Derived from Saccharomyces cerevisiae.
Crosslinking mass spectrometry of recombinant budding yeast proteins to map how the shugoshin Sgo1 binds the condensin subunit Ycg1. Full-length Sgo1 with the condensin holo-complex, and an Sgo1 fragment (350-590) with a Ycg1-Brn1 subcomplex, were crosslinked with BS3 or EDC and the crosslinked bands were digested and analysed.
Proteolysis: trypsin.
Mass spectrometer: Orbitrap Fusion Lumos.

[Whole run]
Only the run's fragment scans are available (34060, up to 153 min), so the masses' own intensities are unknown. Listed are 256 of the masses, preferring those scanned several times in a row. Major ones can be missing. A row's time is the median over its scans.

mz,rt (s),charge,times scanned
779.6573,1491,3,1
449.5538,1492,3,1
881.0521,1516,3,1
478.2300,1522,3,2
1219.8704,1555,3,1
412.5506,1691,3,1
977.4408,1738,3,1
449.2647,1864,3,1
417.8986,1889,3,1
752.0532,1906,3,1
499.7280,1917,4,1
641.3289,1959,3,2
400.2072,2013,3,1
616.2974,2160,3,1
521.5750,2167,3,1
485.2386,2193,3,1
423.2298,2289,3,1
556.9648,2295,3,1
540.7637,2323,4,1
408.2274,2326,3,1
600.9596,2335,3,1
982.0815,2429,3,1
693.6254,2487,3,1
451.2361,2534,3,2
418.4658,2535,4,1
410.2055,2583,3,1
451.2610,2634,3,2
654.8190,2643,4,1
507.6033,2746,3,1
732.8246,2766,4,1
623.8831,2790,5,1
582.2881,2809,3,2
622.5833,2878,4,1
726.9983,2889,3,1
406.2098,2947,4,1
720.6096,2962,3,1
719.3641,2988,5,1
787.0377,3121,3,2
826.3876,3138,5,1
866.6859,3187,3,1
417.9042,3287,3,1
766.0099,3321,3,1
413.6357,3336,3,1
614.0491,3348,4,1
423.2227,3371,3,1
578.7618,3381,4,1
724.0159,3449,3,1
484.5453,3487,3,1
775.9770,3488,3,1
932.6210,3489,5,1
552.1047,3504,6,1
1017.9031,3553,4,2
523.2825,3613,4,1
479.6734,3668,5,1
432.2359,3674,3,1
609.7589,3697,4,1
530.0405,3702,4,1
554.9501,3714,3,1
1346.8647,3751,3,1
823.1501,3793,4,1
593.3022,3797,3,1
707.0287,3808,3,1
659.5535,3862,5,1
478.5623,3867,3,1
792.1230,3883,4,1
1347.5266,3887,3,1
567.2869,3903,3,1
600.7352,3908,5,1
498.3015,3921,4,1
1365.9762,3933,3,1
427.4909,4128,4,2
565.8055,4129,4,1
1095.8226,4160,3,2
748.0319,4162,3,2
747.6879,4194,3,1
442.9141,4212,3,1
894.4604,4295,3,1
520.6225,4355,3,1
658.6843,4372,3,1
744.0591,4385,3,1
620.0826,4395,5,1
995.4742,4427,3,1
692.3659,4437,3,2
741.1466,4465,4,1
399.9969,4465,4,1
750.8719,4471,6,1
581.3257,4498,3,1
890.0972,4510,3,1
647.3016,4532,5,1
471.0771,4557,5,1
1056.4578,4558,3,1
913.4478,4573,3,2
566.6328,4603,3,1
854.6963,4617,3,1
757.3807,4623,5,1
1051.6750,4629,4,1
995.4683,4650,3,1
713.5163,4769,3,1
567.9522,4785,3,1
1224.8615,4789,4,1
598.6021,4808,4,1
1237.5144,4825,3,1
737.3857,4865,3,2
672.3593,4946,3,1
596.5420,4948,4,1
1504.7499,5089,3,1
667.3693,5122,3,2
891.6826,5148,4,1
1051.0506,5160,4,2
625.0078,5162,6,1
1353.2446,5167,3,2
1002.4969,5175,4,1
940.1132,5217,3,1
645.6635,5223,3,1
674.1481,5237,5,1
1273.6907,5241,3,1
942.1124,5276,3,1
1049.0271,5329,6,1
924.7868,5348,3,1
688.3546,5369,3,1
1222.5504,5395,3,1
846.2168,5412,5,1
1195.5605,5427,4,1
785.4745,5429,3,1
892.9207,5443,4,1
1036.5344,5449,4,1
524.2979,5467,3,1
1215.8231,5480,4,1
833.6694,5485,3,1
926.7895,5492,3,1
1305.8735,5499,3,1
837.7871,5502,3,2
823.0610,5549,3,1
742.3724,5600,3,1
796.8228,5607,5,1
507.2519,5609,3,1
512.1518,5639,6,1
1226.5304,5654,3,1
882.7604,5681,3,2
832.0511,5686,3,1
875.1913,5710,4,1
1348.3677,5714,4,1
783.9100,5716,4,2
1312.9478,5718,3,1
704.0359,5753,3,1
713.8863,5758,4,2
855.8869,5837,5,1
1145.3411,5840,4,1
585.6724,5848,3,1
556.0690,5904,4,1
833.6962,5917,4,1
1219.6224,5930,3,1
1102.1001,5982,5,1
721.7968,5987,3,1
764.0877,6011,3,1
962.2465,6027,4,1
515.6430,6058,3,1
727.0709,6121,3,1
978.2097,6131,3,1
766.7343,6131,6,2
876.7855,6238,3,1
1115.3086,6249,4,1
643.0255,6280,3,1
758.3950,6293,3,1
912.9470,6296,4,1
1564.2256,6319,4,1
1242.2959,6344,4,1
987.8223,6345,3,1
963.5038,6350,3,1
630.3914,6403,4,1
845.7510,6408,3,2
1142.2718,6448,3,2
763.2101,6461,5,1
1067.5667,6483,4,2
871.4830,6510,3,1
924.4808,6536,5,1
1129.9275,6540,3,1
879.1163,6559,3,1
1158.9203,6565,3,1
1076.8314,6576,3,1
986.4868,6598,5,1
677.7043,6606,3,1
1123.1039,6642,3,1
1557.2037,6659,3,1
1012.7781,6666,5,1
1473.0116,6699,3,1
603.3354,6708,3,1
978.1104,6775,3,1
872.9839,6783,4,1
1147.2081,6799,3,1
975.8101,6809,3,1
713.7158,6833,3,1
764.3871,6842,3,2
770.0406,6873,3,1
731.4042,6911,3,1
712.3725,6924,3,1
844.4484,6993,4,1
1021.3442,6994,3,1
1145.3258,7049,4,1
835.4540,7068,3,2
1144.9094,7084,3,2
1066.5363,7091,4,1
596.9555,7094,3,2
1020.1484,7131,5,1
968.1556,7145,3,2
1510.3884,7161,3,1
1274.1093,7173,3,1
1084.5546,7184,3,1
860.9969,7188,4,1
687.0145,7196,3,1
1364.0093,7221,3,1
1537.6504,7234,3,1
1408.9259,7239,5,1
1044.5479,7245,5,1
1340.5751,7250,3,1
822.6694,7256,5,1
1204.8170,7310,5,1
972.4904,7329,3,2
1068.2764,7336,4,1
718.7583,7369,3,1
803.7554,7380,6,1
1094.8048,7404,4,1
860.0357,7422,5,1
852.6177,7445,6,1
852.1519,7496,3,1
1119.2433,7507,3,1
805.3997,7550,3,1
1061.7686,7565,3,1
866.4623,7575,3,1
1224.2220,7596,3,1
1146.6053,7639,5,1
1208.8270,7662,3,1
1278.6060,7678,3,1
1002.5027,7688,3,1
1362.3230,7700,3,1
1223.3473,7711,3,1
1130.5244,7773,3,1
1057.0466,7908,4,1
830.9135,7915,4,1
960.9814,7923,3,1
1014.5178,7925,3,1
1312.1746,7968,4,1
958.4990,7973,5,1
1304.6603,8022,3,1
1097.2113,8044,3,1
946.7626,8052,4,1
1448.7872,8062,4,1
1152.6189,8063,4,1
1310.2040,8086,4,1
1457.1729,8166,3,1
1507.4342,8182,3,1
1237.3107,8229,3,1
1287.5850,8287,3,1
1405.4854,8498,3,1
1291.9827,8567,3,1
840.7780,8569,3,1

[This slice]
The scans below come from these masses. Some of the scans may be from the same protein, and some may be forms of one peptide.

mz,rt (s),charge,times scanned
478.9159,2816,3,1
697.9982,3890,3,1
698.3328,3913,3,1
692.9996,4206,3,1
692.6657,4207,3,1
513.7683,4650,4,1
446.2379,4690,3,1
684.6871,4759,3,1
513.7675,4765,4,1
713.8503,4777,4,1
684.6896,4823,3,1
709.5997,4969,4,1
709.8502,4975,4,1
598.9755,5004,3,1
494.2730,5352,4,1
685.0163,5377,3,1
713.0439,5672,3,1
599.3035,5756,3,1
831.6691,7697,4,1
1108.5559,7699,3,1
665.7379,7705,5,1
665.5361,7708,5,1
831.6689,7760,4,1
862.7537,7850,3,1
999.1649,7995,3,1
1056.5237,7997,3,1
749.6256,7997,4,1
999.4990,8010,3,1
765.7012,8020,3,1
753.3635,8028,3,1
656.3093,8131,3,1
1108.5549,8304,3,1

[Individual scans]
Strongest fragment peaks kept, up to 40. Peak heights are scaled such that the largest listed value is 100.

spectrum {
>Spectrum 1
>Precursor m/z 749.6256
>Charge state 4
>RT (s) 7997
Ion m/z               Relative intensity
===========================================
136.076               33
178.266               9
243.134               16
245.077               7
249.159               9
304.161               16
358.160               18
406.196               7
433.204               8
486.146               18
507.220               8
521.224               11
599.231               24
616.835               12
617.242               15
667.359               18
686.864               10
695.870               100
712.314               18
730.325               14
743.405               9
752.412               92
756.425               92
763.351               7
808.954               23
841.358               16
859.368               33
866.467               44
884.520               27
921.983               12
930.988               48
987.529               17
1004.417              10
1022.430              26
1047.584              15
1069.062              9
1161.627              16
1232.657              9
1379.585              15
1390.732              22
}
Candidate: ESDDGLLEYLEDIIGTANYKPLIEER
Probability correct: 99%
Close rivals: -
Protein: Structural maintenance of chromosomes protein 4 (SMC4, Q12267)
Peak labels:
mz,ion
136.08,imm(Y)
243.13,int. LE
245.08,int. ED
304.16,y2
358.16,int. LED
406.20,int. LEY
433.20,y3
486.15,b5-H2O
521.22,int. YLED
599.23,b6-H2O
616.84,y10^2+
617.24,b6
667.36,y11^2+
686.86,y12-H2O^2+
695.87,y12^2+
712.31,b7-H2O
730.33,b7
743.41,y13-H2O^2+
752.41,y13^2+
756.43,y6
808.95,y14^2+
841.36,b8-H2O
859.37,b8
866.47,y15^2+
884.52,y7
921.98,y16-H2O^2+
930.99,y16^2+
987.53,y17^2+
1004.42,b9-H2O
1022.43,b9
1047.58,y8
1069.06,y18^2+
1161.63,y9
1232.66,y10
1379.59,b12
1390.73,y12

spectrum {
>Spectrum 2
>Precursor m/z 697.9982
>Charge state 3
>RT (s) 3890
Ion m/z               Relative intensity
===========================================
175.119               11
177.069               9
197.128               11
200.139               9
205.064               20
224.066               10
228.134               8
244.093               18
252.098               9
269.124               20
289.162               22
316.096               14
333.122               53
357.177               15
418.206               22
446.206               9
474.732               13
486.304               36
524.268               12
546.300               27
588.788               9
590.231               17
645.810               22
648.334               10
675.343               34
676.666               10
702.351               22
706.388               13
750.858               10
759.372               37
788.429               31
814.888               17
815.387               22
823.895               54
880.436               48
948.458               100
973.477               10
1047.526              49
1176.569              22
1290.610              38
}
Candidate: M[+15.9949]GQIENLNEVC[+57.0215]LEKENR
Probability correct: 99%
Close rivals: -
Protein: Structural maintenance of chromosomes protein 4 (SMC4, Q12267)
Peak labels:
mz,ion
175.12,y1
177.07,a2
200.14,int. NL-CO
205.06,b2
228.13,int. NL
244.09,int. EN
269.12,b3-CH4SO
289.16,y2
316.10,b3-NH3
333.12,b3
357.18,int. IEN
418.21,y3
446.21,b4
474.73,y7^2+
524.27,y8^2+
546.30,y4
588.79,y9^2+
645.81,y10^2+
675.34,y5
676.67,p-CH4SO^3+
702.35,y11^2+
750.86,y12-NH3^2+
759.37,y12^2+
788.43,y6
814.89,y13-H2O^2+
815.39,y13-NH3^2+
823.90,y13^2+
880.44,y14^2+
948.46,y7
1047.53,y8
1176.57,y9
1290.61,y10

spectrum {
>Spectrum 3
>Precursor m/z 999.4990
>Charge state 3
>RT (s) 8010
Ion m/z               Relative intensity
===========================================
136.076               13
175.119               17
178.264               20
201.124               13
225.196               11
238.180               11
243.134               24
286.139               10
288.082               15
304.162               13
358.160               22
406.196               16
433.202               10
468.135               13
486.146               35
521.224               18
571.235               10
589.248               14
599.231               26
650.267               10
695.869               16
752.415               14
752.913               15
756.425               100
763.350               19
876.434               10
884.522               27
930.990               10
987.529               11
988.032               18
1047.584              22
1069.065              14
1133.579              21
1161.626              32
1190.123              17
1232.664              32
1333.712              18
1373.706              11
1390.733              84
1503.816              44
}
Candidate: ESDDGLLEYLEDIIGTANYKPLIEER via the M+1 peak
Probability correct: 99%
Close rivals: -
Protein: Structural maintenance of chromosomes protein 4 (SMC4, Q12267)
Peak labels:
mz,ion
136.08,imm(Y)
175.12,y1
243.13,int. LE
286.14,int. DGL
288.08,int. DDG
304.16,y2
358.16,int. LED
406.20,int. LEY
433.20,y3
486.15,b5-H2O
521.22,int. YLED
599.23,b6-H2O
695.87,y12^2+
752.42,y13^2+
752.91,y13^2+ isotope
756.43,y6
884.52,y7
930.99,y16^2+
987.53,y17^2+
988.03,y17^2+ isotope
1047.58,y8
1069.07,y18^2+
1133.58,y19^2+
1161.63,y9
1190.12,y20^2+
1232.66,y10
1333.71,y11
1373.71,y12-NH3
1390.73,y12
1503.82,y13

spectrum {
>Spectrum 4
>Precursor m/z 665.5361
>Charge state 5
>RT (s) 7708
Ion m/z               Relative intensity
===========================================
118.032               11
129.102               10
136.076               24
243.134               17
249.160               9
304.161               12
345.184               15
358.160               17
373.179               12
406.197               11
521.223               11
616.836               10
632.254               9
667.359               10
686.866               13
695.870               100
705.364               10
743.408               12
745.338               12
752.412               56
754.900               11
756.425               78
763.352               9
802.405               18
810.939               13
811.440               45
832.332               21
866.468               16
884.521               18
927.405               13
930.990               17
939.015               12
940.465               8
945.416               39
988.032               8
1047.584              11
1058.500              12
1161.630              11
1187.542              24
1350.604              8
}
Relative to scan 1, the neutral mass is about 328.17 Da heavier. The peaks in common include scan 1's y8, y9, y10^2+, y11^2+, y12^2+, y13^2+, y15^2+ and y16^2+. Shifted by that mass: that scan's b6 to 945.42 (b9 here), b7 to 1058.50 (b10 here), b8 to 1187.54 (b11 here), b9 to 1350.60 (b12 here).
Candidate: AEKESDDGLLEYLEDIIGTANYKPLIEER
Probability correct: 99%
Close rivals: -
Protein: Structural maintenance of chromosomes protein 4 (SMC4, Q12267)
Peak labels:
mz,ion
136.08,imm(Y)
243.13,int. LE
304.16,y2
358.16,int. LED
406.20,int. LEY
521.22,int. YLED
616.84,y10^2+
667.36,y11^2+
686.87,y12-H2O^2+
695.87,y12^2+
743.41,y13-H2O^2+
752.41,y13^2+
756.43,y6
832.33,b8
866.47,y15^2+
884.52,y7
927.41,b9-H2O
930.99,y16^2+
945.42,b9
1047.58,y8
1058.50,b10
1161.63,y9
1187.54,b11
1350.60,b12

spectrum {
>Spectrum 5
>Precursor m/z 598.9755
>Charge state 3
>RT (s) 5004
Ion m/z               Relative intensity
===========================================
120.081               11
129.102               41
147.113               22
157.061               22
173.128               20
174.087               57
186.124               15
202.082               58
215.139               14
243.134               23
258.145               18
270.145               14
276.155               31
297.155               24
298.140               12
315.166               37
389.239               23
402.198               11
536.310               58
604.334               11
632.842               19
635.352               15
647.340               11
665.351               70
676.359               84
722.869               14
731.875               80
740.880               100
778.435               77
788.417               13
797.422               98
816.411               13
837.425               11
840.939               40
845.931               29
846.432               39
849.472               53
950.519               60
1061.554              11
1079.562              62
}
Candidate: NSLESGKETALEFLEK
Probability correct: 99%
Close rivals: -
Protein: Structural maintenance of chromosomes protein 4 (SMC4, Q12267)
Peak labels:
mz,ion
120.08,imm(F)
129.10,y1-H2O
147.11,y1
174.09,a2
186.12,int. GK
202.08,b2
215.14,int. LE-CO
243.13,int. LE
258.15,y2-H2O
276.16,y2
297.16,b3-H2O
298.14,b3-NH3
315.17,b3
389.24,y3
402.20,int. ESGK
536.31,y4
604.33,y10^2+
632.84,y11^2+
647.34,y5-H2O
665.35,y5
676.36,y12^2+
731.88,y13-H2O^2+
740.88,y13^2+
778.44,y6
788.42,y14-H2O^2+
797.42,y14^2+
840.94,y15^2+
849.47,y7
950.52,y8
1061.55,y9-H2O
1079.56,y9

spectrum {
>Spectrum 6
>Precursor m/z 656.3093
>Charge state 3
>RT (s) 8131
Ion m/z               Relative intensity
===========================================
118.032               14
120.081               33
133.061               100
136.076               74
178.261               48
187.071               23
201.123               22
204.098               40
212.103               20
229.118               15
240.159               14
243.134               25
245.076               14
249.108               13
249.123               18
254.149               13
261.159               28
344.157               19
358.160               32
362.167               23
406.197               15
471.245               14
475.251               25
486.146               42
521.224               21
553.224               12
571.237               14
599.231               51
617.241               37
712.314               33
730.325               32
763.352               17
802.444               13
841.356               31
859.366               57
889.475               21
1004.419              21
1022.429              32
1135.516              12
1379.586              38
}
Against scan 1, the neutral mass is about 1028.57 Da lighter. Recurring here: that scan's b6, b7, b8, b9 and b12. Moved by the same mass: scan 1's y9 to 133.06 (y1 here), y12 to 362.17 (y4 here).
Candidate: ESDDGLLEYLEDIIGTAN
Probability correct: 99%
Close rivals: -
Protein: Structural maintenance of chromosomes protein 4 (SMC4, Q12267)
Peak labels:
mz,ion
133.06,y1
136.08,imm(Y)
187.07,y2-NH3
201.12,int. DI-CO
204.10,y2
229.12,int. DI
243.13,int. LE
245.08,int. ED
344.16,y4-H2O
358.16,int. LED
362.17,y4
406.20,int. LEY
471.25,int. LEDI
475.25,y5
486.15,b5-H2O
521.22,int. YLED
599.23,b6-H2O
617.24,b6
712.31,b7-H2O
730.33,b7
841.36,b8-H2O
859.37,b8
1004.42,b9-H2O
1022.43,b9
1135.52,b10
1379.59,b12

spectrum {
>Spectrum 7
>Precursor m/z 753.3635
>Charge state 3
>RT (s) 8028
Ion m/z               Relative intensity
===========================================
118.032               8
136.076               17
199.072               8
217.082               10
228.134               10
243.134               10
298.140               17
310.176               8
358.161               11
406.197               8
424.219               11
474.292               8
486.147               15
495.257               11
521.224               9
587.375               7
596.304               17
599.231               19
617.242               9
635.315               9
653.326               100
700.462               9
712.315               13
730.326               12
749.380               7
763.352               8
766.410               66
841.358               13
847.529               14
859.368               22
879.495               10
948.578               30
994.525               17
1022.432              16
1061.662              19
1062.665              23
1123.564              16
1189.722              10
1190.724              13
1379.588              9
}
Against scan 6, this peptide measures about 291.16 Da heavier. Recurring here: scan 6's b6, b7, b8, b9 and b12. Shifted by that mass: scan 6's y1 to 424.22 (y3 here), y2 to 495.26 (y4 here), y4 to 653.33 (y6 here), y5 to 766.41 (y7 here).
Candidate: ESDDGLLEYLEDIIGTANYK
Probability correct: 99%
Close rivals: -
Protein: Structural maintenance of chromosomes protein 4 (SMC4, Q12267)
Peak labels:
mz,ion
136.08,imm(Y)
199.07,b2-H2O
217.08,b2
243.13,int. LE
310.18,y2
358.16,int. LED
406.20,int. LEY
424.22,y3
486.15,b5-H2O
495.26,y4
521.22,int. YLED
596.30,y5
599.23,b6-H2O
617.24,b6
635.32,y6-H2O
653.33,y6
712.32,b7-H2O
730.33,b7
749.38,y7-NH3
766.41,y7
841.36,b8-H2O
859.37,b8
879.50,y8
994.53,y9
1022.43,b9
1123.56,y10
1379.59,b12

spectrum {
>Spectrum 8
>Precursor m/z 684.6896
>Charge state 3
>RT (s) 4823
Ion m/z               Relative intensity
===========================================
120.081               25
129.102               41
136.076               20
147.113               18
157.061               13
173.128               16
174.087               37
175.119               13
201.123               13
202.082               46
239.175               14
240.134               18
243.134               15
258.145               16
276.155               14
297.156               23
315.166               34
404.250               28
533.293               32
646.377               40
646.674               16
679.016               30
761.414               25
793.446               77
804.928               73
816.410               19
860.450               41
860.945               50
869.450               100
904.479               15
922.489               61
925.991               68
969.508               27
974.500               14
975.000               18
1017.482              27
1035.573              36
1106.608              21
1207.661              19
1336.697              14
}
Compared with scan 5, the neutral mass is about 257.14 Da heavier. Recurring here: scan 5's b2, b3, y1 and y2. Moved by the same mass: that scan's y3 to 646.38 (y5 here), y4 to 793.45 (y6 here), y5 to 922.49 (y7 here), y6 to 1035.57 (y8 here), y7 to 1106.61 (y9 here).
Candidate: NSLESGKETALEFLEKEK
Probability correct: 99%
Close rivals: -
Protein: Structural maintenance of chromosomes protein 4 (SMC4, Q12267)
Peak labels:
mz,ion
120.08,imm(F)
129.10,y1-H2O
147.11,y1
173.13,int. SL-CO
174.09,a2
201.12,int. SL
202.08,b2
243.13,int. LE
258.15,y2-H2O
276.16,y2
297.16,b3-H2O
315.17,b3
404.25,y3
533.29,y4
646.38,y5
646.67,y17^3+
679.02,p-NH3^3+
761.41,y13^2+
793.45,y6
804.93,y14^2+
860.45,y15-H2O^2+
860.95,y15-H2O^2+ isotope
869.45,y15^2+
904.48,y7-H2O
922.49,y7
925.99,y16^2+
969.51,y17^2+
1017.48,b10
1035.57,y8
1106.61,y9
1207.66,y10
1336.70,y11

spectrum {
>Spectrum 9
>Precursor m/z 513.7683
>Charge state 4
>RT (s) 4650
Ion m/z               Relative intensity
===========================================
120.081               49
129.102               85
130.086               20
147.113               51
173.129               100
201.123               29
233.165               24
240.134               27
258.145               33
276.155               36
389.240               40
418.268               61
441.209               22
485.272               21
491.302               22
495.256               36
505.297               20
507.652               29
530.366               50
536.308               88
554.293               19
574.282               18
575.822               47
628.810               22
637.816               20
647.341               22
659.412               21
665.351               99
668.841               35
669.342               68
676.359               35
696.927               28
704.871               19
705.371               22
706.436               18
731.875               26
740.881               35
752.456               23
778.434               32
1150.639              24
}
Against scan 5, the neutral mass is about 257.14 Da heavier. Shared peaks include that scan's y1, y2, y3, y4, y5, y6, y12^2+ and y13^2+.
Candidate: EKNSLESGKETALEFLEK
Probability correct: 99%
Close rivals: -
Protein: Structural maintenance of chromosomes protein 4 (SMC4, Q12267)
Peak labels:
mz,ion
120.08,imm(F)
129.10,y1-H2O
130.09,y1-NH3
147.11,y1
173.13,int. SL-CO
201.12,int. SL
240.13,b2-H2O
258.15,b2
276.16,y2
389.24,y3
441.21,b4-H2O
536.31,y4
554.29,b5-H2O
628.81,b12-H2O^2+
637.82,b12^2+
647.34,y5-H2O
665.35,y5
676.36,y12^2+
731.88,y13-H2O^2+
740.88,y13^2+
778.43,y6

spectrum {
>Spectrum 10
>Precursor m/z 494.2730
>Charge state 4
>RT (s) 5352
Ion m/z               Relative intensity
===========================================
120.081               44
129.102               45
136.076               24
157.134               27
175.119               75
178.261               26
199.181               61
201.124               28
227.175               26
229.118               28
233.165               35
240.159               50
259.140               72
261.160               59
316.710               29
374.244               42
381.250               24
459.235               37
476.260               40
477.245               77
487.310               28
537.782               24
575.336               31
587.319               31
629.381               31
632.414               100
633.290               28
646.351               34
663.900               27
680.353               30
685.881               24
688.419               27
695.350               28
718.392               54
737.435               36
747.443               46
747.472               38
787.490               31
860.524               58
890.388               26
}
Candidate: FLILQGEVENIAQM[+15.9949]KPK
Probability correct: 90%
Close rivals: -
Protein: Structural maintenance of chromosomes protein 4 (SMC4, Q12267)
Peak labels:
mz,ion
120.08,imm(F)
129.10,y1-H2O
233.17,a2
261.16,b2
374.24,b3
537.78,y9^2+
587.32,y10^2+
680.35,y12^2+
718.39,y6

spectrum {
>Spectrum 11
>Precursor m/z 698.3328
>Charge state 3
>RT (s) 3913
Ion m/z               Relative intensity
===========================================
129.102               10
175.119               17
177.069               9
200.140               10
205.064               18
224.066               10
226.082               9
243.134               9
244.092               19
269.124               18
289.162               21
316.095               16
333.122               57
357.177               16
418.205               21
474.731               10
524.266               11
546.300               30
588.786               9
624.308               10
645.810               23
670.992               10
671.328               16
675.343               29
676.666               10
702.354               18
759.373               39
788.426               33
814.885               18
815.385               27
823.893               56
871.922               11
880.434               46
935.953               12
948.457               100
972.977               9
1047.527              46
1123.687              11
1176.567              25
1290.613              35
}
Candidate: M[+15.9949]GQIENLNEVC[+57.0215]LEKENR via the M+1 peak
Probability correct: 99%
Close rivals: -
Protein: Structural maintenance of chromosomes protein 4 (SMC4, Q12267)
Peak labels:
mz,ion
175.12,y1
177.07,a2
205.06,b2
226.08,int. EN-H2O
243.13,int. IE
244.09,int. EN
269.12,b3-CH4SO
289.16,y2
316.10,b3-NH3
333.12,b3
357.18,int. IEN
418.21,y3
474.73,y7^2+
524.27,y8^2+
546.30,y4
588.79,y9^2+
645.81,y10^2+
675.34,y5
676.67,p-CH4SO^3+
702.35,y11^2+
759.37,y12^2+
788.43,y6
814.89,y13-H2O^2+
815.39,y13-NH3^2+
823.89,y13^2+
871.92,y14-NH3^2+
880.43,y14^2+
935.95,y15-NH3^2+
948.46,y7
972.98,y16^2+
1047.53,y8
1176.57,y9
1290.61,y10

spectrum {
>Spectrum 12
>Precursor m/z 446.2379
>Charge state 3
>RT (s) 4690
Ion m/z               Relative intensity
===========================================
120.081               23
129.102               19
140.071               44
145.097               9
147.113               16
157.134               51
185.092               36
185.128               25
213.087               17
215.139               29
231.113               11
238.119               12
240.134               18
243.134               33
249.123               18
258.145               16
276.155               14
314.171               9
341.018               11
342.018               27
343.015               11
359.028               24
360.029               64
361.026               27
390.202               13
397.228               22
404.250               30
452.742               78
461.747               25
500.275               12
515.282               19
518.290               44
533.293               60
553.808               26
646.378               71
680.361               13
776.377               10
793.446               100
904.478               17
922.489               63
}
Relative to scan 8, this peptide measures about 715.36 Da lighter. The peaks in common include scan 8's y1, y2, y3, y4, y5, y6 and y7.
Candidate: ETALEFLEKEK
Probability correct: 99%
Close rivals: -
Protein: Structural maintenance of chromosomes protein 4 (SMC4, Q12267)
Peak labels:
mz,ion
120.08,imm(F)
129.10,y1-H2O
147.11,y1
157.13,int. AL-CO
185.13,int. AL
213.09,b2-H2O
215.14,int. LE-CO
243.13,int. LE
258.15,y2-H2O
276.16,y2
314.17,int. ALE
390.20,int. LEF
397.23,y6^2+
404.25,y3
452.74,y7-H2O^2+
461.75,y7^2+
500.28,int. LEKE
515.28,y4-H2O
518.29,y8^2+
533.29,y4
553.81,y9^2+
646.38,y5
793.45,y6
904.48,y7-H2O
922.49,y7

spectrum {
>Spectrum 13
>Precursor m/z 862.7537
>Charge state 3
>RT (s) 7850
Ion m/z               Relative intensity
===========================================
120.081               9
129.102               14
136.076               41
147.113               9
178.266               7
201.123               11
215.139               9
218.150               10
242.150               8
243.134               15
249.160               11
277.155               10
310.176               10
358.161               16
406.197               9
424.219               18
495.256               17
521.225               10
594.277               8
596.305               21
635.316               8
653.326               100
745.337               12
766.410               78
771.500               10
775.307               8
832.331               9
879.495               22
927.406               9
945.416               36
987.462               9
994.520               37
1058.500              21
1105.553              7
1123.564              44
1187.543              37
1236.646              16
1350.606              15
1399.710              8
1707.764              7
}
Against scan 7, the neutral mass is about 328.17 Da heavier. Shared peaks include that scan's y3, y4, y5, y6, y7, y8, y9 and y10. Moved by the same mass: that scan's b6 to 945.42 (b9 here), b7 to 1058.50 (b10 here), b8 to 1187.54 (b11 here), b9 to 1350.61 (b12 here), b12 to 1707.76 (b15 here).
Candidate: AEKESDDGLLEYLEDIIGTANYK
Probability correct: 99%
Close rivals: -
Protein: Structural maintenance of chromosomes protein 4 (SMC4, Q12267)
Peak labels:
mz,ion
129.10,y1-H2O
136.08,imm(Y)
147.11,y1
215.14,int. LE-CO
243.13,int. LE
249.16,int. YL-CO
277.16,int. YL
310.18,y2
358.16,int. LED
406.20,int. LEY
424.22,y3
495.26,y4
521.23,int. YLED
594.28,b11^2+
596.31,y5
635.32,y6-H2O
653.33,y6
766.41,y7
775.31,b7
832.33,b8
879.50,y8
927.41,b9-H2O
945.42,b9
987.46,b18-NH3^2+
994.52,y9
1058.50,b10
1105.55,y10-H2O
1123.56,y10
1187.54,b11
1236.65,y11
1350.61,b12
1399.71,y12
1707.76,b15

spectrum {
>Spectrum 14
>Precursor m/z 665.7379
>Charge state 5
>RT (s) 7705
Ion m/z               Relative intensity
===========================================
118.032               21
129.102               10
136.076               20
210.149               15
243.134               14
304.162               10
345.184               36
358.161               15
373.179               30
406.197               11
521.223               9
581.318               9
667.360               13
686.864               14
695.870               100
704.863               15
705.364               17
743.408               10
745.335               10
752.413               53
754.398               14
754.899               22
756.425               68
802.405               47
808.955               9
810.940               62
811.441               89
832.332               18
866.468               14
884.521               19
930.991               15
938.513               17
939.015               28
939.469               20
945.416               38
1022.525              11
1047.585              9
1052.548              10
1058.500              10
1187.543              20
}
Candidate: AEKESDDGLLEYLEDIIGTANYKPLIEER via the M+1 peak
Probability correct: 99%
Close rivals: -
Protein: Structural maintenance of chromosomes protein 4 (SMC4, Q12267)
Peak labels:
mz,ion
136.08,imm(Y)
243.13,int. LE
304.16,y2
358.16,int. LED
406.20,int. LEY
521.22,int. YLED
581.32,y9^2+
667.36,y11^2+
686.86,y12-H2O^2+
695.87,y12^2+
743.41,y13-H2O^2+
752.41,y13^2+
756.43,y6
808.96,y14^2+
832.33,b8
866.47,y15^2+
884.52,y7
930.99,y16^2+
945.42,b9
1047.59,y8
1058.50,b10
1187.54,b11

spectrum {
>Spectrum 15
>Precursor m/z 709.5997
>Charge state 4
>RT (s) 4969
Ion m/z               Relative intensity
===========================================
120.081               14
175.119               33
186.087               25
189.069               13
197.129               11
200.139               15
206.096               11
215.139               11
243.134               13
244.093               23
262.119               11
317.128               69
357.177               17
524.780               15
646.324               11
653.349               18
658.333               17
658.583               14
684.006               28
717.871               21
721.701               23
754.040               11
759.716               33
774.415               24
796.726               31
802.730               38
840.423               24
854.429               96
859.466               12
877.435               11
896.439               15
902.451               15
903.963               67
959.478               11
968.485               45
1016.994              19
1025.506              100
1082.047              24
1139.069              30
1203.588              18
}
Candidate: MGQIENLNEVC[+57.0215]LEKENRFEIVDR
Probability correct: 99%
Close rivals: -
Protein: Structural maintenance of chromosomes protein 4 (SMC4, Q12267)
Peak labels:
mz,ion
120.08,imm(F)
175.12,y1
186.09,int. GQ
189.07,b2
215.14,int. IE-CO
243.13,int. IE
244.09,int. EN
317.13,b3
357.18,int. IEN
524.78,y8^2+
653.35,y10^2+
684.01,y16^3+
717.87,y11^2+
721.70,y17^3+
759.72,y18^3+
774.42,y12^2+
802.73,y19^3+
840.42,y20^3+
854.43,y13^2+
903.96,y14^2+
959.48,y15-H2O^2+
968.49,y15^2+
1016.99,y16-NH3^2+
1025.51,y16^2+
1082.05,y17^2+
1139.07,y18^2+
1203.59,y19^2+

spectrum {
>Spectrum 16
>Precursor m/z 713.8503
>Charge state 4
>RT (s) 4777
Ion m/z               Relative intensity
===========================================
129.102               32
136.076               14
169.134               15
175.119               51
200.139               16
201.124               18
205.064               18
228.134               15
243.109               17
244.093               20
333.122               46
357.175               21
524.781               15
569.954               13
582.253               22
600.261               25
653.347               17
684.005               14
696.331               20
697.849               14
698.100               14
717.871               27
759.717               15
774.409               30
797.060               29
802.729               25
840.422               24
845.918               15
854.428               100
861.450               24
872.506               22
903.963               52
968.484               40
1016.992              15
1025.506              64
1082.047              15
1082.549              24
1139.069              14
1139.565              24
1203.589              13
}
Candidate: M[+15.9949]GQIENLNEVC[+57.0215]LEKENRFEIVDR via the M+1 peak
Probability correct: 99%
Close rivals: -
Protein: Structural maintenance of chromosomes protein 4 (SMC4, Q12267)
Peak labels:
mz,ion
175.12,y1
200.14,int. NL-CO
205.06,b2
228.13,int. NL
244.09,int. EN
333.12,b3
357.18,int. IEN
524.78,y8^2+
569.95,y13^3+
653.35,y10^2+
684.01,y16^3+
717.87,y11^2+
759.72,y18^3+
774.41,y12^2+
802.73,y19^3+
840.42,y20^3+
845.92,y13-NH3^2+
854.43,y13^2+
903.96,y14^2+
968.48,y15^2+
1016.99,y16-NH3^2+
1025.51,y16^2+
1082.05,y17^2+
1082.55,y17^2+ isotope
1139.07,y18^2+
1139.57,y18^2+ isotope
1203.59,y19^2+

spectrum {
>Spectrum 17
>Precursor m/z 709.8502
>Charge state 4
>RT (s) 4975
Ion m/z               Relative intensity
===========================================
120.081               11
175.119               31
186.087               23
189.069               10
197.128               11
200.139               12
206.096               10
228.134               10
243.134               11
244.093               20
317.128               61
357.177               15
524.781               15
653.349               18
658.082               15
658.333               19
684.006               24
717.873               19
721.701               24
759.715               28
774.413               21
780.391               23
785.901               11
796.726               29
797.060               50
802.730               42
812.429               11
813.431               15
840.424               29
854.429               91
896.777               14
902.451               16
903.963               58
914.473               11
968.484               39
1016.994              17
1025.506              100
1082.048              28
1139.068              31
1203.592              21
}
Candidate: MGQIENLNEVC[+57.0215]LEKENRFEIVDR via the M+1 peak
Probability correct: 99%
Close rivals: -
Protein: Structural maintenance of chromosomes protein 4 (SMC4, Q12267)
Peak labels:
mz,ion
120.08,imm(F)
175.12,y1
186.09,int. GQ
189.07,b2
200.14,int. NL-CO
228.13,int. NL
243.13,int. IE
244.09,int. EN
317.13,b3
357.18,int. IEN
524.78,y8^2+
653.35,y10^2+
684.01,y16^3+
717.87,y11^2+
721.70,y17^3+
759.72,y18^3+
774.41,y12^2+
802.73,y19^3+
840.42,y20^3+
854.43,y13^2+
903.96,y14^2+
968.48,y15^2+
1016.99,y16-NH3^2+
1025.51,y16^2+
1082.05,y17^2+
1139.07,y18^2+
1203.59,y19^2+

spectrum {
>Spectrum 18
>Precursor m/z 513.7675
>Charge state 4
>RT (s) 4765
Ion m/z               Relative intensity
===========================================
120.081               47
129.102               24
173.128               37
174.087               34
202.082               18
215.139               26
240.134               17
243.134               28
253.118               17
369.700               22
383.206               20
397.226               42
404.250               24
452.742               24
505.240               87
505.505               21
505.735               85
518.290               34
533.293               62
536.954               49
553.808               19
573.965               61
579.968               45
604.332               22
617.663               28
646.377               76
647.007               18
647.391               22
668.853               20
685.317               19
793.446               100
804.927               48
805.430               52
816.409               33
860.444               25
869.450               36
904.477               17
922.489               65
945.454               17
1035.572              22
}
Same neutral mass as scan 8, in a different charge state. Shared peaks include that scan's y3, y4, y5, y6, y7, y8, y14^2+ and y15^2+.
Candidate: NSLESGKETALEFLEKEK
Probability correct: 99%
Close rivals: -
Protein: Structural maintenance of chromosomes protein 4 (SMC4, Q12267)
Peak labels:
mz,ion
120.08,imm(F)
129.10,y1-H2O
174.09,a2
202.08,b2
215.14,int. LE-CO
243.13,int. LE
397.23,y6^2+
404.25,y3
452.74,y7-H2O^2+
518.29,y8^2+
533.29,y4
536.95,y14^3+
553.81,y9^2+
579.97,y15^3+
604.33,y10^2+
617.66,y16^3+
646.38,y5
668.85,y11^2+
793.45,y6
804.93,y14^2+
805.43,y14^2+ isotope
860.44,y15-H2O^2+
869.45,y15^2+
904.48,y7-H2O
922.49,y7
1035.57,y8

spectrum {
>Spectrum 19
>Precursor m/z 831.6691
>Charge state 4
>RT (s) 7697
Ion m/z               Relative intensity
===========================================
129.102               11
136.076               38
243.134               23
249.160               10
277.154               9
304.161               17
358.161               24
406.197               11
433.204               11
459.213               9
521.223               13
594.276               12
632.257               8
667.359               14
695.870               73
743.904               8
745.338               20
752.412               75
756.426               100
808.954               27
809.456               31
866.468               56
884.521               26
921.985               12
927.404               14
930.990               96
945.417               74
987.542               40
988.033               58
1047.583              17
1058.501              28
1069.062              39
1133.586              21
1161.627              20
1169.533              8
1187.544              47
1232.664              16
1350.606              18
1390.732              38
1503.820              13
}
Same neutral mass as scan 4, in a different charge state and at about the same time. Shared peaks include that scan's y7, y8, y9, y11^2+, y12^2+, y13^2+, y15^2+ and y16^2+.
Candidate: AEKESDDGLLEYLEDIIGTANYKPLIEER
Probability correct: 99%
Close rivals: -
Protein: Structural maintenance of chromosomes protein 4 (SMC4, Q12267)
Peak labels:
mz,ion
136.08,imm(Y)
243.13,int. LE
249.16,int. YL-CO
277.15,int. YL
304.16,y2
358.16,int. LED
406.20,int. LEY
433.20,y3
521.22,int. YLED
594.28,b11^2+
667.36,y11^2+
695.87,y12^2+
743.90,y13-NH3^2+
752.41,y13^2+
756.43,y6
808.95,y14^2+
809.46,y14^2+ isotope
866.47,y15^2+
884.52,y7
921.99,y16-H2O^2+
927.40,b9-H2O
930.99,y16^2+
945.42,b9
1047.58,y8
1058.50,b10
1069.06,y18^2+
1133.59,y19^2+
1161.63,y9
1169.53,b11-H2O
1187.54,b11
1232.66,y10
1350.61,b12
1390.73,y12
1503.82,y13

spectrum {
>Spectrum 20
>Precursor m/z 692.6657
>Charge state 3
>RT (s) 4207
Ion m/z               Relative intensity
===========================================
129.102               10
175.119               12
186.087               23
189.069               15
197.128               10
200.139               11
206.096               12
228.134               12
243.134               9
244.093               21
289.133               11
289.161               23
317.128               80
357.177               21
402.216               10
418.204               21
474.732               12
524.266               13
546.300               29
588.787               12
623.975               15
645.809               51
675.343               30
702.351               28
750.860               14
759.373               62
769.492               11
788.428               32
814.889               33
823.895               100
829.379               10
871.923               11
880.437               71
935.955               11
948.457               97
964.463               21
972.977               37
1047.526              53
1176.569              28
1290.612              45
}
Compared with scan 2, the neutral mass is about 16.00 Da lighter. The peaks in common include scan 2's y9, y9^2+, y10, y10^2+, y11^2+, y12^2+, y13^2+ and y14^2+. Shifted by that mass: that scan's b2 to 189.07, b3 to 317.13.
Candidate: MGQIENLNEVC[+57.0215]LEKENR
Probability correct: 99%
Close rivals: -
Protein: Structural maintenance of chromosomes protein 4 (SMC4, Q12267)
Peak labels:
mz,ion
175.12,y1
186.09,int. GQ
189.07,b2
200.14,int. NL-CO
228.13,int. NL
243.13,int. IE
244.09,int. EN
289.13,a3
289.16,y2
317.13,b3
357.18,int. IEN
418.20,y3
474.73,y7^2+
524.27,y8^2+
546.30,y4
588.79,y9^2+
645.81,y10^2+
675.34,y5
702.35,y11^2+
750.86,y12-NH3^2+
759.37,y12^2+
788.43,y6
814.89,y13-H2O^2+
823.90,y13^2+
871.92,y14-NH3^2+
880.44,y14^2+
935.96,y15-NH3^2+
948.46,y7
964.46,y16-NH3^2+
972.98,y16^2+
1047.53,y8
1176.57,y9
1290.61,y10

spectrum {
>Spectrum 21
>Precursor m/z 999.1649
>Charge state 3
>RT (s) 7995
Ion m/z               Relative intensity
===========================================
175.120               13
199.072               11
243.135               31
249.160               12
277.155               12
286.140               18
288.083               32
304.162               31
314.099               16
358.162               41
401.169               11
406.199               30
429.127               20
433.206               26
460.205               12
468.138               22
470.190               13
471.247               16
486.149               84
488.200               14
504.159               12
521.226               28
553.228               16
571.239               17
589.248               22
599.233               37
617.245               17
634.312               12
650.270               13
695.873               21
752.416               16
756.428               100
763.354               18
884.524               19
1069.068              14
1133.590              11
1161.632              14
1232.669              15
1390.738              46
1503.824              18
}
Same neutral mass as scan 1, in a different charge state and at about the same time. The peaks in common include that scan's y6, y7, y9, y10, y12, y12^2+, y13^2+ and y18^2+.
Candidate: ESDDGLLEYLEDIIGTANYKPLIEER
Probability correct: 99%
Close rivals: -
Protein: Structural maintenance of chromosomes protein 4 (SMC4, Q12267)
Peak labels:
mz,ion
175.12,y1
199.07,b2-H2O
243.14,int. LE
249.16,int. YL-CO
277.16,int. YL
286.14,int. DGL
288.08,int. DDG
304.16,y2
314.10,b3-H2O
358.16,int. LED
401.17,int. DDGL
406.20,int. LEY
429.13,b4-H2O
433.21,y3
471.25,int. LEDI
486.15,b5-H2O
504.16,b5
521.23,int. YLED
589.25,a6
599.23,b6-H2O
617.25,b6
695.87,y12^2+
752.42,y13^2+
756.43,y6
884.52,y7
1069.07,y18^2+
1133.59,y19^2+
1161.63,y9
1232.67,y10
1390.74,y12
1503.82,y13

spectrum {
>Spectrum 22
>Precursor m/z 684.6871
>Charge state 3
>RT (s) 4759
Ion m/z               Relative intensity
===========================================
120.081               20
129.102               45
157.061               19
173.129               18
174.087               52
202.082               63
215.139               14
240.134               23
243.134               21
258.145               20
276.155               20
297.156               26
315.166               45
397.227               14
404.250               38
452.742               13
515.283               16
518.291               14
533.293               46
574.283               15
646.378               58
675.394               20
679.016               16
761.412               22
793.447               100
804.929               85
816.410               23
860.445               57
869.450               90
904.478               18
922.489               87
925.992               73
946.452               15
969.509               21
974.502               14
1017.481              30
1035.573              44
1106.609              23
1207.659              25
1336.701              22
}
The same neutral mass as scan 18, at another charge and at about the same time. Recurring here: scan 18's y5, y6, y6^2+, y7, y8, y8^2+, y14^2+ and y15^2+.
Candidate: NSLESGKETALEFLEKEK
Probability correct: 99%
Close rivals: -
Protein: Structural maintenance of chromosomes protein 4 (SMC4, Q12267)
Peak labels:
mz,ion
120.08,imm(F)
129.10,y1-H2O
174.09,a2
202.08,b2
215.14,int. LE-CO
243.13,int. LE
258.15,y2-H2O
276.16,y2
297.16,b3-H2O
315.17,b3
397.23,y6^2+
404.25,y3
452.74,y7-H2O^2+
515.28,y4-H2O
518.29,y8^2+
533.29,y4
646.38,y5
679.02,p-NH3^3+
761.41,y13^2+
793.45,y6
804.93,y14^2+
860.45,y15-H2O^2+
869.45,y15^2+
904.48,y7-H2O
922.49,y7
925.99,y16^2+
946.45,b9
969.51,y17^2+
1017.48,b10
1035.57,y8
1106.61,y9
1207.66,y10
1336.70,y11

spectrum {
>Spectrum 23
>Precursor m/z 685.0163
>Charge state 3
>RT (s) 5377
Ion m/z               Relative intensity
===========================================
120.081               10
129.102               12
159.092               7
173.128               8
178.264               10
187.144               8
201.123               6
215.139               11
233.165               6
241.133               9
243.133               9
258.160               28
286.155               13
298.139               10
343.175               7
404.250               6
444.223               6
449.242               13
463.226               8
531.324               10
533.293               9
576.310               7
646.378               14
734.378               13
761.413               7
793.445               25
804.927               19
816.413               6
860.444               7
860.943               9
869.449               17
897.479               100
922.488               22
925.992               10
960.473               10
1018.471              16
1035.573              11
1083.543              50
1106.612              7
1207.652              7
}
Compared with scan 8, this peptide measures about 0.98 Da heavier. Recurring here: scan 8's y7, y8, y9, y10, y13^2+, y14^2+, y15^2+ and y16^2+. Moved by the same mass: scan 8's b10 to 1018.47.
Candidate: N[+0.9840]SLESGKETALEFLEKEK
Probability correct: 98%
Close rivals: -
Protein: Structural maintenance of chromosomes protein 4 (SMC4, Q12267)
Peak labels:
mz,ion
120.08,imm(F)
129.10,y1-H2O
298.14,b3-H2O
404.25,y3
533.29,y4
646.38,y5
761.41,y13^2+
793.45,y6
804.93,y14^2+
860.44,y15-H2O^2+
860.94,y15-NH3^2+
869.45,y15^2+
922.49,y7
925.99,y16^2+
1018.47,b10
1035.57,y8
1106.61,y9
1207.65,y10

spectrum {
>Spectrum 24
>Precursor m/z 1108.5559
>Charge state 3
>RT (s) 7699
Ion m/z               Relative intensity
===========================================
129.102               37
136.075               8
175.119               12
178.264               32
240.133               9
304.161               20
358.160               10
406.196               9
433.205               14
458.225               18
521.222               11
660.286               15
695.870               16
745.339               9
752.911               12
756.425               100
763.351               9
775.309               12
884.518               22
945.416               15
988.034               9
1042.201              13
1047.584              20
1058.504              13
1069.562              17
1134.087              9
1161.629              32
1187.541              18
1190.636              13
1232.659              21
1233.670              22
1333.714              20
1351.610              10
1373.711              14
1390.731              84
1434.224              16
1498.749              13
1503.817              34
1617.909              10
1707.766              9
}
The same neutral mass as scan 19, in a different charge state and at about the same time. Shared peaks include scan 19's y6, y7, y8, y9, y10, y12, y12^2+ and y13.
Candidate: AEKESDDGLLEYLEDIIGTANYKPLIEER
Probability correct: 99%
Close rivals: -
Protein: Structural maintenance of chromosomes protein 4 (SMC4, Q12267)
Peak labels:
mz,ion
136.08,imm(Y)
175.12,y1
304.16,y2
358.16,int. LED
406.20,int. LEY
433.21,y3
458.23,b4
521.22,int. YLED
660.29,b6
695.87,y12^2+
756.43,y6
775.31,b7
884.52,y7
945.42,b9
1047.58,y8
1058.50,b10
1161.63,y9
1187.54,b11
1232.66,y10
1233.67,y10 isotope
1333.71,y11
1373.71,y12-NH3
1390.73,y12
1503.82,y13
1707.77,b15

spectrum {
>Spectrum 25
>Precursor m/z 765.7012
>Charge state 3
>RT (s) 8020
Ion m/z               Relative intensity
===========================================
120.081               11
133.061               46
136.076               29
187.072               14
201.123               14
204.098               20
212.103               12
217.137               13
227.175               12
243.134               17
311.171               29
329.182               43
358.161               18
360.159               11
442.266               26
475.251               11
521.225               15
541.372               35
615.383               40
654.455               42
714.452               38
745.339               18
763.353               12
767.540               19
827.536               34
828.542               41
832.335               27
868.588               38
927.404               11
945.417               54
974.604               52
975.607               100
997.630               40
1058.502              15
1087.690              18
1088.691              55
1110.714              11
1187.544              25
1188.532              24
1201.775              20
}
Compared with scan 13, this peptide measures about 291.16 Da lighter. Recurring here: that scan's b8, b9, b10 and b11. Shifted by that mass: scan 13's y3 to 133.06 (y1 here), y4 to 204.10 (y2 here), y7 to 475.25 (y5 here).
Candidate: AEKESDDGLLEYLEDIIGTAN
Probability correct: 90%
Close rivals: -
Protein: Structural maintenance of chromosomes protein 4 (SMC4, Q12267)
Peak labels:
mz,ion
133.06,y1
136.08,imm(Y)
187.07,y2-NH3
204.10,y2
311.17,b3-H2O
329.18,b3
358.16,int. LED
475.25,y5
521.23,int. YLED
832.34,b8
927.40,b9-H2O
945.42,b9
1058.50,b10
1187.54,b11

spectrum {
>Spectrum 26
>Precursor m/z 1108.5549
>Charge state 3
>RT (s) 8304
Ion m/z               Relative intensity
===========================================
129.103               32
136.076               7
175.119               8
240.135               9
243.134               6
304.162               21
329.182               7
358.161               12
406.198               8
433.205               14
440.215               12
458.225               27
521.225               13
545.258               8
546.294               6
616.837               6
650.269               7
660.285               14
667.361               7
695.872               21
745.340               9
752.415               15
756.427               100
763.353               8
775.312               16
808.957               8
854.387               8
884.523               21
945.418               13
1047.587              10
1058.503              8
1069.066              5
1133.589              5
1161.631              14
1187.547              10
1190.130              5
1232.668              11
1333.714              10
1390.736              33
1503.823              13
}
The same neutral mass as scan 4, at another charge, but 10 min later. The peaks in common include that scan's y6, y7, y8, y9, y10^2+, y11^2+, y12^2+ and y13^2+.
Candidate: AEKESDDGLLEYLEDIIGTANYKPLIEER
Probability correct: 99%
Close rivals: -
Protein: Structural maintenance of chromosomes protein 4 (SMC4, Q12267)
Peak labels:
mz,ion
136.08,imm(Y)
175.12,y1
243.13,int. LE
304.16,y2
329.18,b3
358.16,int. LED
406.20,int. LEY
433.21,y3
440.22,b4-H2O
458.23,b4
521.23,int. YLED
545.26,b5
546.29,y4
616.84,y10^2+
660.29,b6
667.36,y11^2+
695.87,y12^2+
752.42,y13^2+
756.43,y6
775.31,b7
808.96,y14^2+
854.39,b15^2+
884.52,y7
945.42,b9
1047.59,y8
1058.50,b10
1069.07,y18^2+
1133.59,y19^2+
1161.63,y9
1187.55,b11
1190.13,y20^2+
1232.67,y10
1333.71,y11
1390.74,y12
1503.82,y13

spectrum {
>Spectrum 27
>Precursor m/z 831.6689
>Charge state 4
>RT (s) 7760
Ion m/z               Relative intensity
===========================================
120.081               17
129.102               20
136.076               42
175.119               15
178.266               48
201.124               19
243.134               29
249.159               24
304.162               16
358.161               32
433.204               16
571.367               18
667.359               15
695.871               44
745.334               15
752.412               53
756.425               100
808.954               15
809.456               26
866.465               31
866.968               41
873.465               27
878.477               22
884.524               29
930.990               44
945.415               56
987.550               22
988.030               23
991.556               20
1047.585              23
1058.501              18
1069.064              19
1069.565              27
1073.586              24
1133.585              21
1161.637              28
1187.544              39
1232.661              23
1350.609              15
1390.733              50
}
Same neutral mass as scan 24, in a different charge state. Shared peaks include that scan's y3, y6, y7, y8, y9, y10, y12 and y12^2+.
Candidate: AEKESDDGLLEYLEDIIGTANYKPLIEER
Probability correct: 99%
Close rivals: -
Protein: Structural maintenance of chromosomes protein 4 (SMC4, Q12267)
Peak labels:
mz,ion
136.08,imm(Y)
175.12,y1
243.13,int. LE
304.16,y2
358.16,int. LED
433.20,y3
667.36,y11^2+
695.87,y12^2+
752.41,y13^2+
756.43,y6
808.95,y14^2+
809.46,y14^2+ isotope
866.47,y15^2+
866.97,y15^2+ isotope
884.52,y7
930.99,y16^2+
945.42,b9
1047.59,y8
1058.50,b10
1069.06,y18^2+
1069.57,y18^2+ isotope
1133.59,y19^2+
1161.64,y9
1187.54,b11
1232.66,y10
1350.61,b12
1390.73,y12

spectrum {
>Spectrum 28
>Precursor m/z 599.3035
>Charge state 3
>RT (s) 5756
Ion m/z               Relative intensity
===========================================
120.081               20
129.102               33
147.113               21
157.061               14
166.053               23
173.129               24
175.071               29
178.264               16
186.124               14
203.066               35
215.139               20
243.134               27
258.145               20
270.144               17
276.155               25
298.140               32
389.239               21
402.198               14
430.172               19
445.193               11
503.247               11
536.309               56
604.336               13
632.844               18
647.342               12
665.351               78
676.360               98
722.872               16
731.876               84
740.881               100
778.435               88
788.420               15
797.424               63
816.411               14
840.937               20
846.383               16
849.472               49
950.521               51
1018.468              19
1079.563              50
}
Against scan 5, this peptide measures about 0.98 Da heavier. The peaks in common include that scan's y8, y9, y10^2+, y11^2+, y12^2+, y13^2+, y14^2+ and y15^2+. Shifted by that mass: scan 5's b2 to 203.07.
Candidate: N[+0.9840]SLESGKETALEFLEK
Probability correct: 98%
Close rivals: -
Protein: Structural maintenance of chromosomes protein 4 (SMC4, Q12267)
Peak labels:
mz,ion
120.08,imm(F)
129.10,y1-H2O
147.11,y1
175.07,a2
186.12,int. GK
203.07,b2
215.14,int. LE-CO
243.13,int. LE
258.15,y2-H2O
276.16,y2
298.14,b3-H2O
389.24,y3
402.20,int. ESGK
445.19,b4
536.31,y4
604.34,y10^2+
632.84,y11^2+
647.34,y5-H2O
665.35,y5
676.36,y12^2+
731.88,y13-H2O^2+
740.88,y13^2+
778.44,y6
788.42,y14-H2O^2+
797.42,y14^2+
840.94,y15^2+
846.38,b8
849.47,y7
950.52,y8
1018.47,b10
1079.56,y9

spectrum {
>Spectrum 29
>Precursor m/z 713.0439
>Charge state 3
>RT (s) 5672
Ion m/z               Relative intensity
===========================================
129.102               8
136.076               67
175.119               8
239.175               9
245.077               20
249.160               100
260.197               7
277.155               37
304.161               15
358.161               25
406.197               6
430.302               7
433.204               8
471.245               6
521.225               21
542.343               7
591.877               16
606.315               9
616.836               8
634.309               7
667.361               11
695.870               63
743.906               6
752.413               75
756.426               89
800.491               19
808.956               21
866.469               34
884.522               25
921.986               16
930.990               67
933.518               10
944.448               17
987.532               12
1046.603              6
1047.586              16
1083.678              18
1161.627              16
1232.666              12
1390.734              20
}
Relative to scan 21, this peptide measures about 858.36 Da lighter. The peaks in common include that scan's y3, y6, y7, y9, y10, y12, y12^2+ and y13^2+.
Candidate: YLEDIIGTANYKPLIEER
Probability correct: 99%
Close rivals: -
Protein: Structural maintenance of chromosomes protein 4 (SMC4, Q12267)
Peak labels:
mz,ion
136.08,imm(Y)
175.12,y1
245.08,int. ED
249.16,a2
277.16,b2
304.16,y2
358.16,int. LED
406.20,b3
433.20,y3
471.25,int. LEDI
521.23,b4
606.32,a5
616.84,y10^2+
634.31,b5
667.36,y11^2+
695.87,y12^2+
743.91,y13-NH3^2+
752.41,y13^2+
756.43,y6
808.96,y14^2+
866.47,y15^2+
884.52,y7
921.99,y16-H2O^2+
930.99,y16^2+
987.53,y17^2+
1047.59,y8
1161.63,y9
1232.67,y10
1390.73,y12

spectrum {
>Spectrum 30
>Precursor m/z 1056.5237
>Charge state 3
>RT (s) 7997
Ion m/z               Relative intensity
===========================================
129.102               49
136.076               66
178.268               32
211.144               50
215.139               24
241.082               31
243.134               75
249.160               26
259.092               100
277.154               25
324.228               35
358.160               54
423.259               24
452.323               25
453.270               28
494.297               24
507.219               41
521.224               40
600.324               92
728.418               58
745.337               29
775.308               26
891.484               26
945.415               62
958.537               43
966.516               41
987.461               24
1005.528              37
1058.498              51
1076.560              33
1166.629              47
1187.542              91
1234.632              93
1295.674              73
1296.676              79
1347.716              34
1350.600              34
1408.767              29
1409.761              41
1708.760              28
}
Relative to scan 26, this peptide measures about 156.09 Da lighter. Shared peaks include that scan's b7, b9, b10 and b11. Moved by the same mass: scan 26's y6 to 600.32 (y5 here), y7 to 728.42 (y6 here), y8 to 891.48 (y7 here), y9 to 1005.53 (y8 here), y10 to 1076.56 (y9 here).
Candidate: AEKESDDGLLEYLEDIIGTANYKPLIEE
Probability correct: 90%
Close rivals: -
Protein: Structural maintenance of chromosomes protein 4 (SMC4, Q12267)
Peak labels:
mz,ion
136.08,imm(Y)
211.14,int. PL
215.14,int. LE-CO
243.13,int. LE
249.16,int. YL-CO
259.09,y2-H2O
277.15,int. YL
324.23,int. PLI
358.16,int. LED
452.32,int. KPLI
453.27,int. PLIE
521.22,int. YLED
600.32,y5
728.42,y6
775.31,b7
891.48,y7
945.42,b9
987.46,b18-NH3^2+
1005.53,y8
1058.50,b10
1076.56,y9
1187.54,b11
1234.63,y11
1347.72,y12
1350.60,b12

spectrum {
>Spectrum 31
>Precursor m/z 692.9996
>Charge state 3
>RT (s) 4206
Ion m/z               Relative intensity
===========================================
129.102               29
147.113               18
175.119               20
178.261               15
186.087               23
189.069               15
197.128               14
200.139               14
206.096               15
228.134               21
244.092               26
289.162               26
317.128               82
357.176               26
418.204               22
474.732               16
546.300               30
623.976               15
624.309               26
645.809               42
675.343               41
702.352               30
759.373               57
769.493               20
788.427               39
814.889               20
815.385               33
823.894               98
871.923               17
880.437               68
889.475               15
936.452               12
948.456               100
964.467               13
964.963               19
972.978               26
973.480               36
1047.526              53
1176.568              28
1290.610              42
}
Candidate: MGQIENLNEVC[+57.0215]LEKENR via the M+1 peak
Probability correct: 99%
Close rivals: -
Protein: Structural maintenance of chromosomes protein 4 (SMC4, Q12267)
Peak labels:
mz,ion
175.12,y1
186.09,int. GQ
189.07,b2
200.14,int. NL-CO
228.13,int. NL
244.09,int. EN
289.16,y2
317.13,b3
357.18,int. IEN
418.20,y3
474.73,y7^2+
546.30,y4
645.81,y10^2+
675.34,y5
702.35,y11^2+
759.37,y12^2+
788.43,y6
814.89,y13-H2O^2+
815.39,y13-NH3^2+
823.89,y13^2+
871.92,y14-NH3^2+
880.44,y14^2+
948.46,y7
964.47,y16-NH3^2+
964.96,y16-NH3^2+ isotope
972.98,y16^2+
973.48,y16^2+ isotope
1047.53,y8
1176.57,y9
1290.61,y10

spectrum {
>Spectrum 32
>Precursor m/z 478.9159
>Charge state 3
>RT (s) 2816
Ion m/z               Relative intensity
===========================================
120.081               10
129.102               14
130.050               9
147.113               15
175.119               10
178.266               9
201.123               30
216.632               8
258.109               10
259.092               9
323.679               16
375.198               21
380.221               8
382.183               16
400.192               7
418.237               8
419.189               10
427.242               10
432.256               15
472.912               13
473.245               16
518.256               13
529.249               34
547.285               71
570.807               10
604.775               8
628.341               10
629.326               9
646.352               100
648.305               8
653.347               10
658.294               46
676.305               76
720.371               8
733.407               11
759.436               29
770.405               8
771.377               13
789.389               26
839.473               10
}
Candidate: ENRFEIVDREK
Probability correct: 99%
Close rivals: -
Protein: Structural maintenance of chromosomes protein 4 (SMC4, Q12267)
Peak labels:
mz,ion
120.08,imm(F)
129.10,y1-H2O
147.11,y1
216.63,y3^2+
323.68,y5^2+
380.22,y6^2+
382.18,b3-H2O
400.19,b3
432.26,y3
472.91,p-H2O^3+
473.25,p-NH3^3+
529.25,b4-H2O
547.29,y4
628.34,y5-H2O
629.33,y5-NH3
646.35,y5
648.31,a5
653.35,y10^2+
658.29,b5-H2O
676.31,b5
759.44,y6
771.38,b6-H2O
789.39,b6

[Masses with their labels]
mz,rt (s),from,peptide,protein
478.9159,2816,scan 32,ENRFEIVDREK,SMC4
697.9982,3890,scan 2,M[+15.9949]GQIENLNEVC[+57.0215]LEKENR,SMC4
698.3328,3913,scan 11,M[+15.9949]GQIENLNEVC[+57.0215]LEKENR via the M+1 peak,SMC4
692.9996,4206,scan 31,MGQIENLNEVC[+57.0215]LEKENR via the M+1 peak,SMC4
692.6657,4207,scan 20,MGQIENLNEVC[+57.0215]LEKENR,SMC4
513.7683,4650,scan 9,EKNSLESGKETALEFLEK,SMC4
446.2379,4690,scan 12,ETALEFLEKEK,SMC4
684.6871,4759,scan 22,NSLESGKETALEFLEKEK,SMC4
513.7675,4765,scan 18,NSLESGKETALEFLEKEK,SMC4
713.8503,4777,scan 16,M[+15.9949]GQIENLNEVC[+57.0215]LEKENRFEIVDR via the M+1 peak,SMC4
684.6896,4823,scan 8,NSLESGKETALEFLEKEK,SMC4
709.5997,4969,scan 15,MGQIENLNEVC[+57.0215]LEKENRFEIVDR,SMC4
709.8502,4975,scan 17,MGQIENLNEVC[+57.0215]LEKENRFEIVDR via the M+1 peak,SMC4
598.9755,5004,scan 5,NSLESGKETALEFLEK,SMC4
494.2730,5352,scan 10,FLILQGEVENIAQM[+15.9949]KPK,SMC4
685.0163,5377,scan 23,N[+0.9840]SLESGKETALEFLEKEK,SMC4
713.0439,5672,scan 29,YLEDIIGTANYKPLIEER,SMC4
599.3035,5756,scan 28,N[+0.9840]SLESGKETALEFLEK,SMC4
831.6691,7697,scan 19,AEKESDDGLLEYLEDIIGTANYKPLIEER,SMC4
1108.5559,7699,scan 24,AEKESDDGLLEYLEDIIGTANYKPLIEER,SMC4
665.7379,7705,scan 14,AEKESDDGLLEYLEDIIGTANYKPLIEER via the M+1 peak,SMC4
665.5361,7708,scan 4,AEKESDDGLLEYLEDIIGTANYKPLIEER,SMC4
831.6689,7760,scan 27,AEKESDDGLLEYLEDIIGTANYKPLIEER,SMC4
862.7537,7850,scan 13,AEKESDDGLLEYLEDIIGTANYK,SMC4
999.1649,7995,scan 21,ESDDGLLEYLEDIIGTANYKPLIEER,SMC4
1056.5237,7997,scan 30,AEKESDDGLLEYLEDIIGTANYKPLIEE,SMC4
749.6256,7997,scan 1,ESDDGLLEYLEDIIGTANYKPLIEER,SMC4
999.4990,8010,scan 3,ESDDGLLEYLEDIIGTANYKPLIEER via the M+1 peak,SMC4
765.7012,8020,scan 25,AEKESDDGLLEYLEDIIGTAN,SMC4
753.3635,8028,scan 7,ESDDGLLEYLEDIIGTANYK,SMC4
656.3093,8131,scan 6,ESDDGLLEYLEDIIGTAN,SMC4
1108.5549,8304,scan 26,AEKESDDGLLEYLEDIIGTANYKPLIEER,SMC4

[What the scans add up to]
- Scans 1, 2, 3, 4, 5, 6, 7, 8, 9, 10, 11, 12, 13, 14, 15, 16, 17, 18, 19, 20, 21, 22, 23, 24, 25, 26, 27, 28, 29, 30, 31 and 32: 16 peptides of Structural maintenance of chromosomes protein 4 (SMC4, Q12267). These scans cover residues 298-386 of its 1418 residues.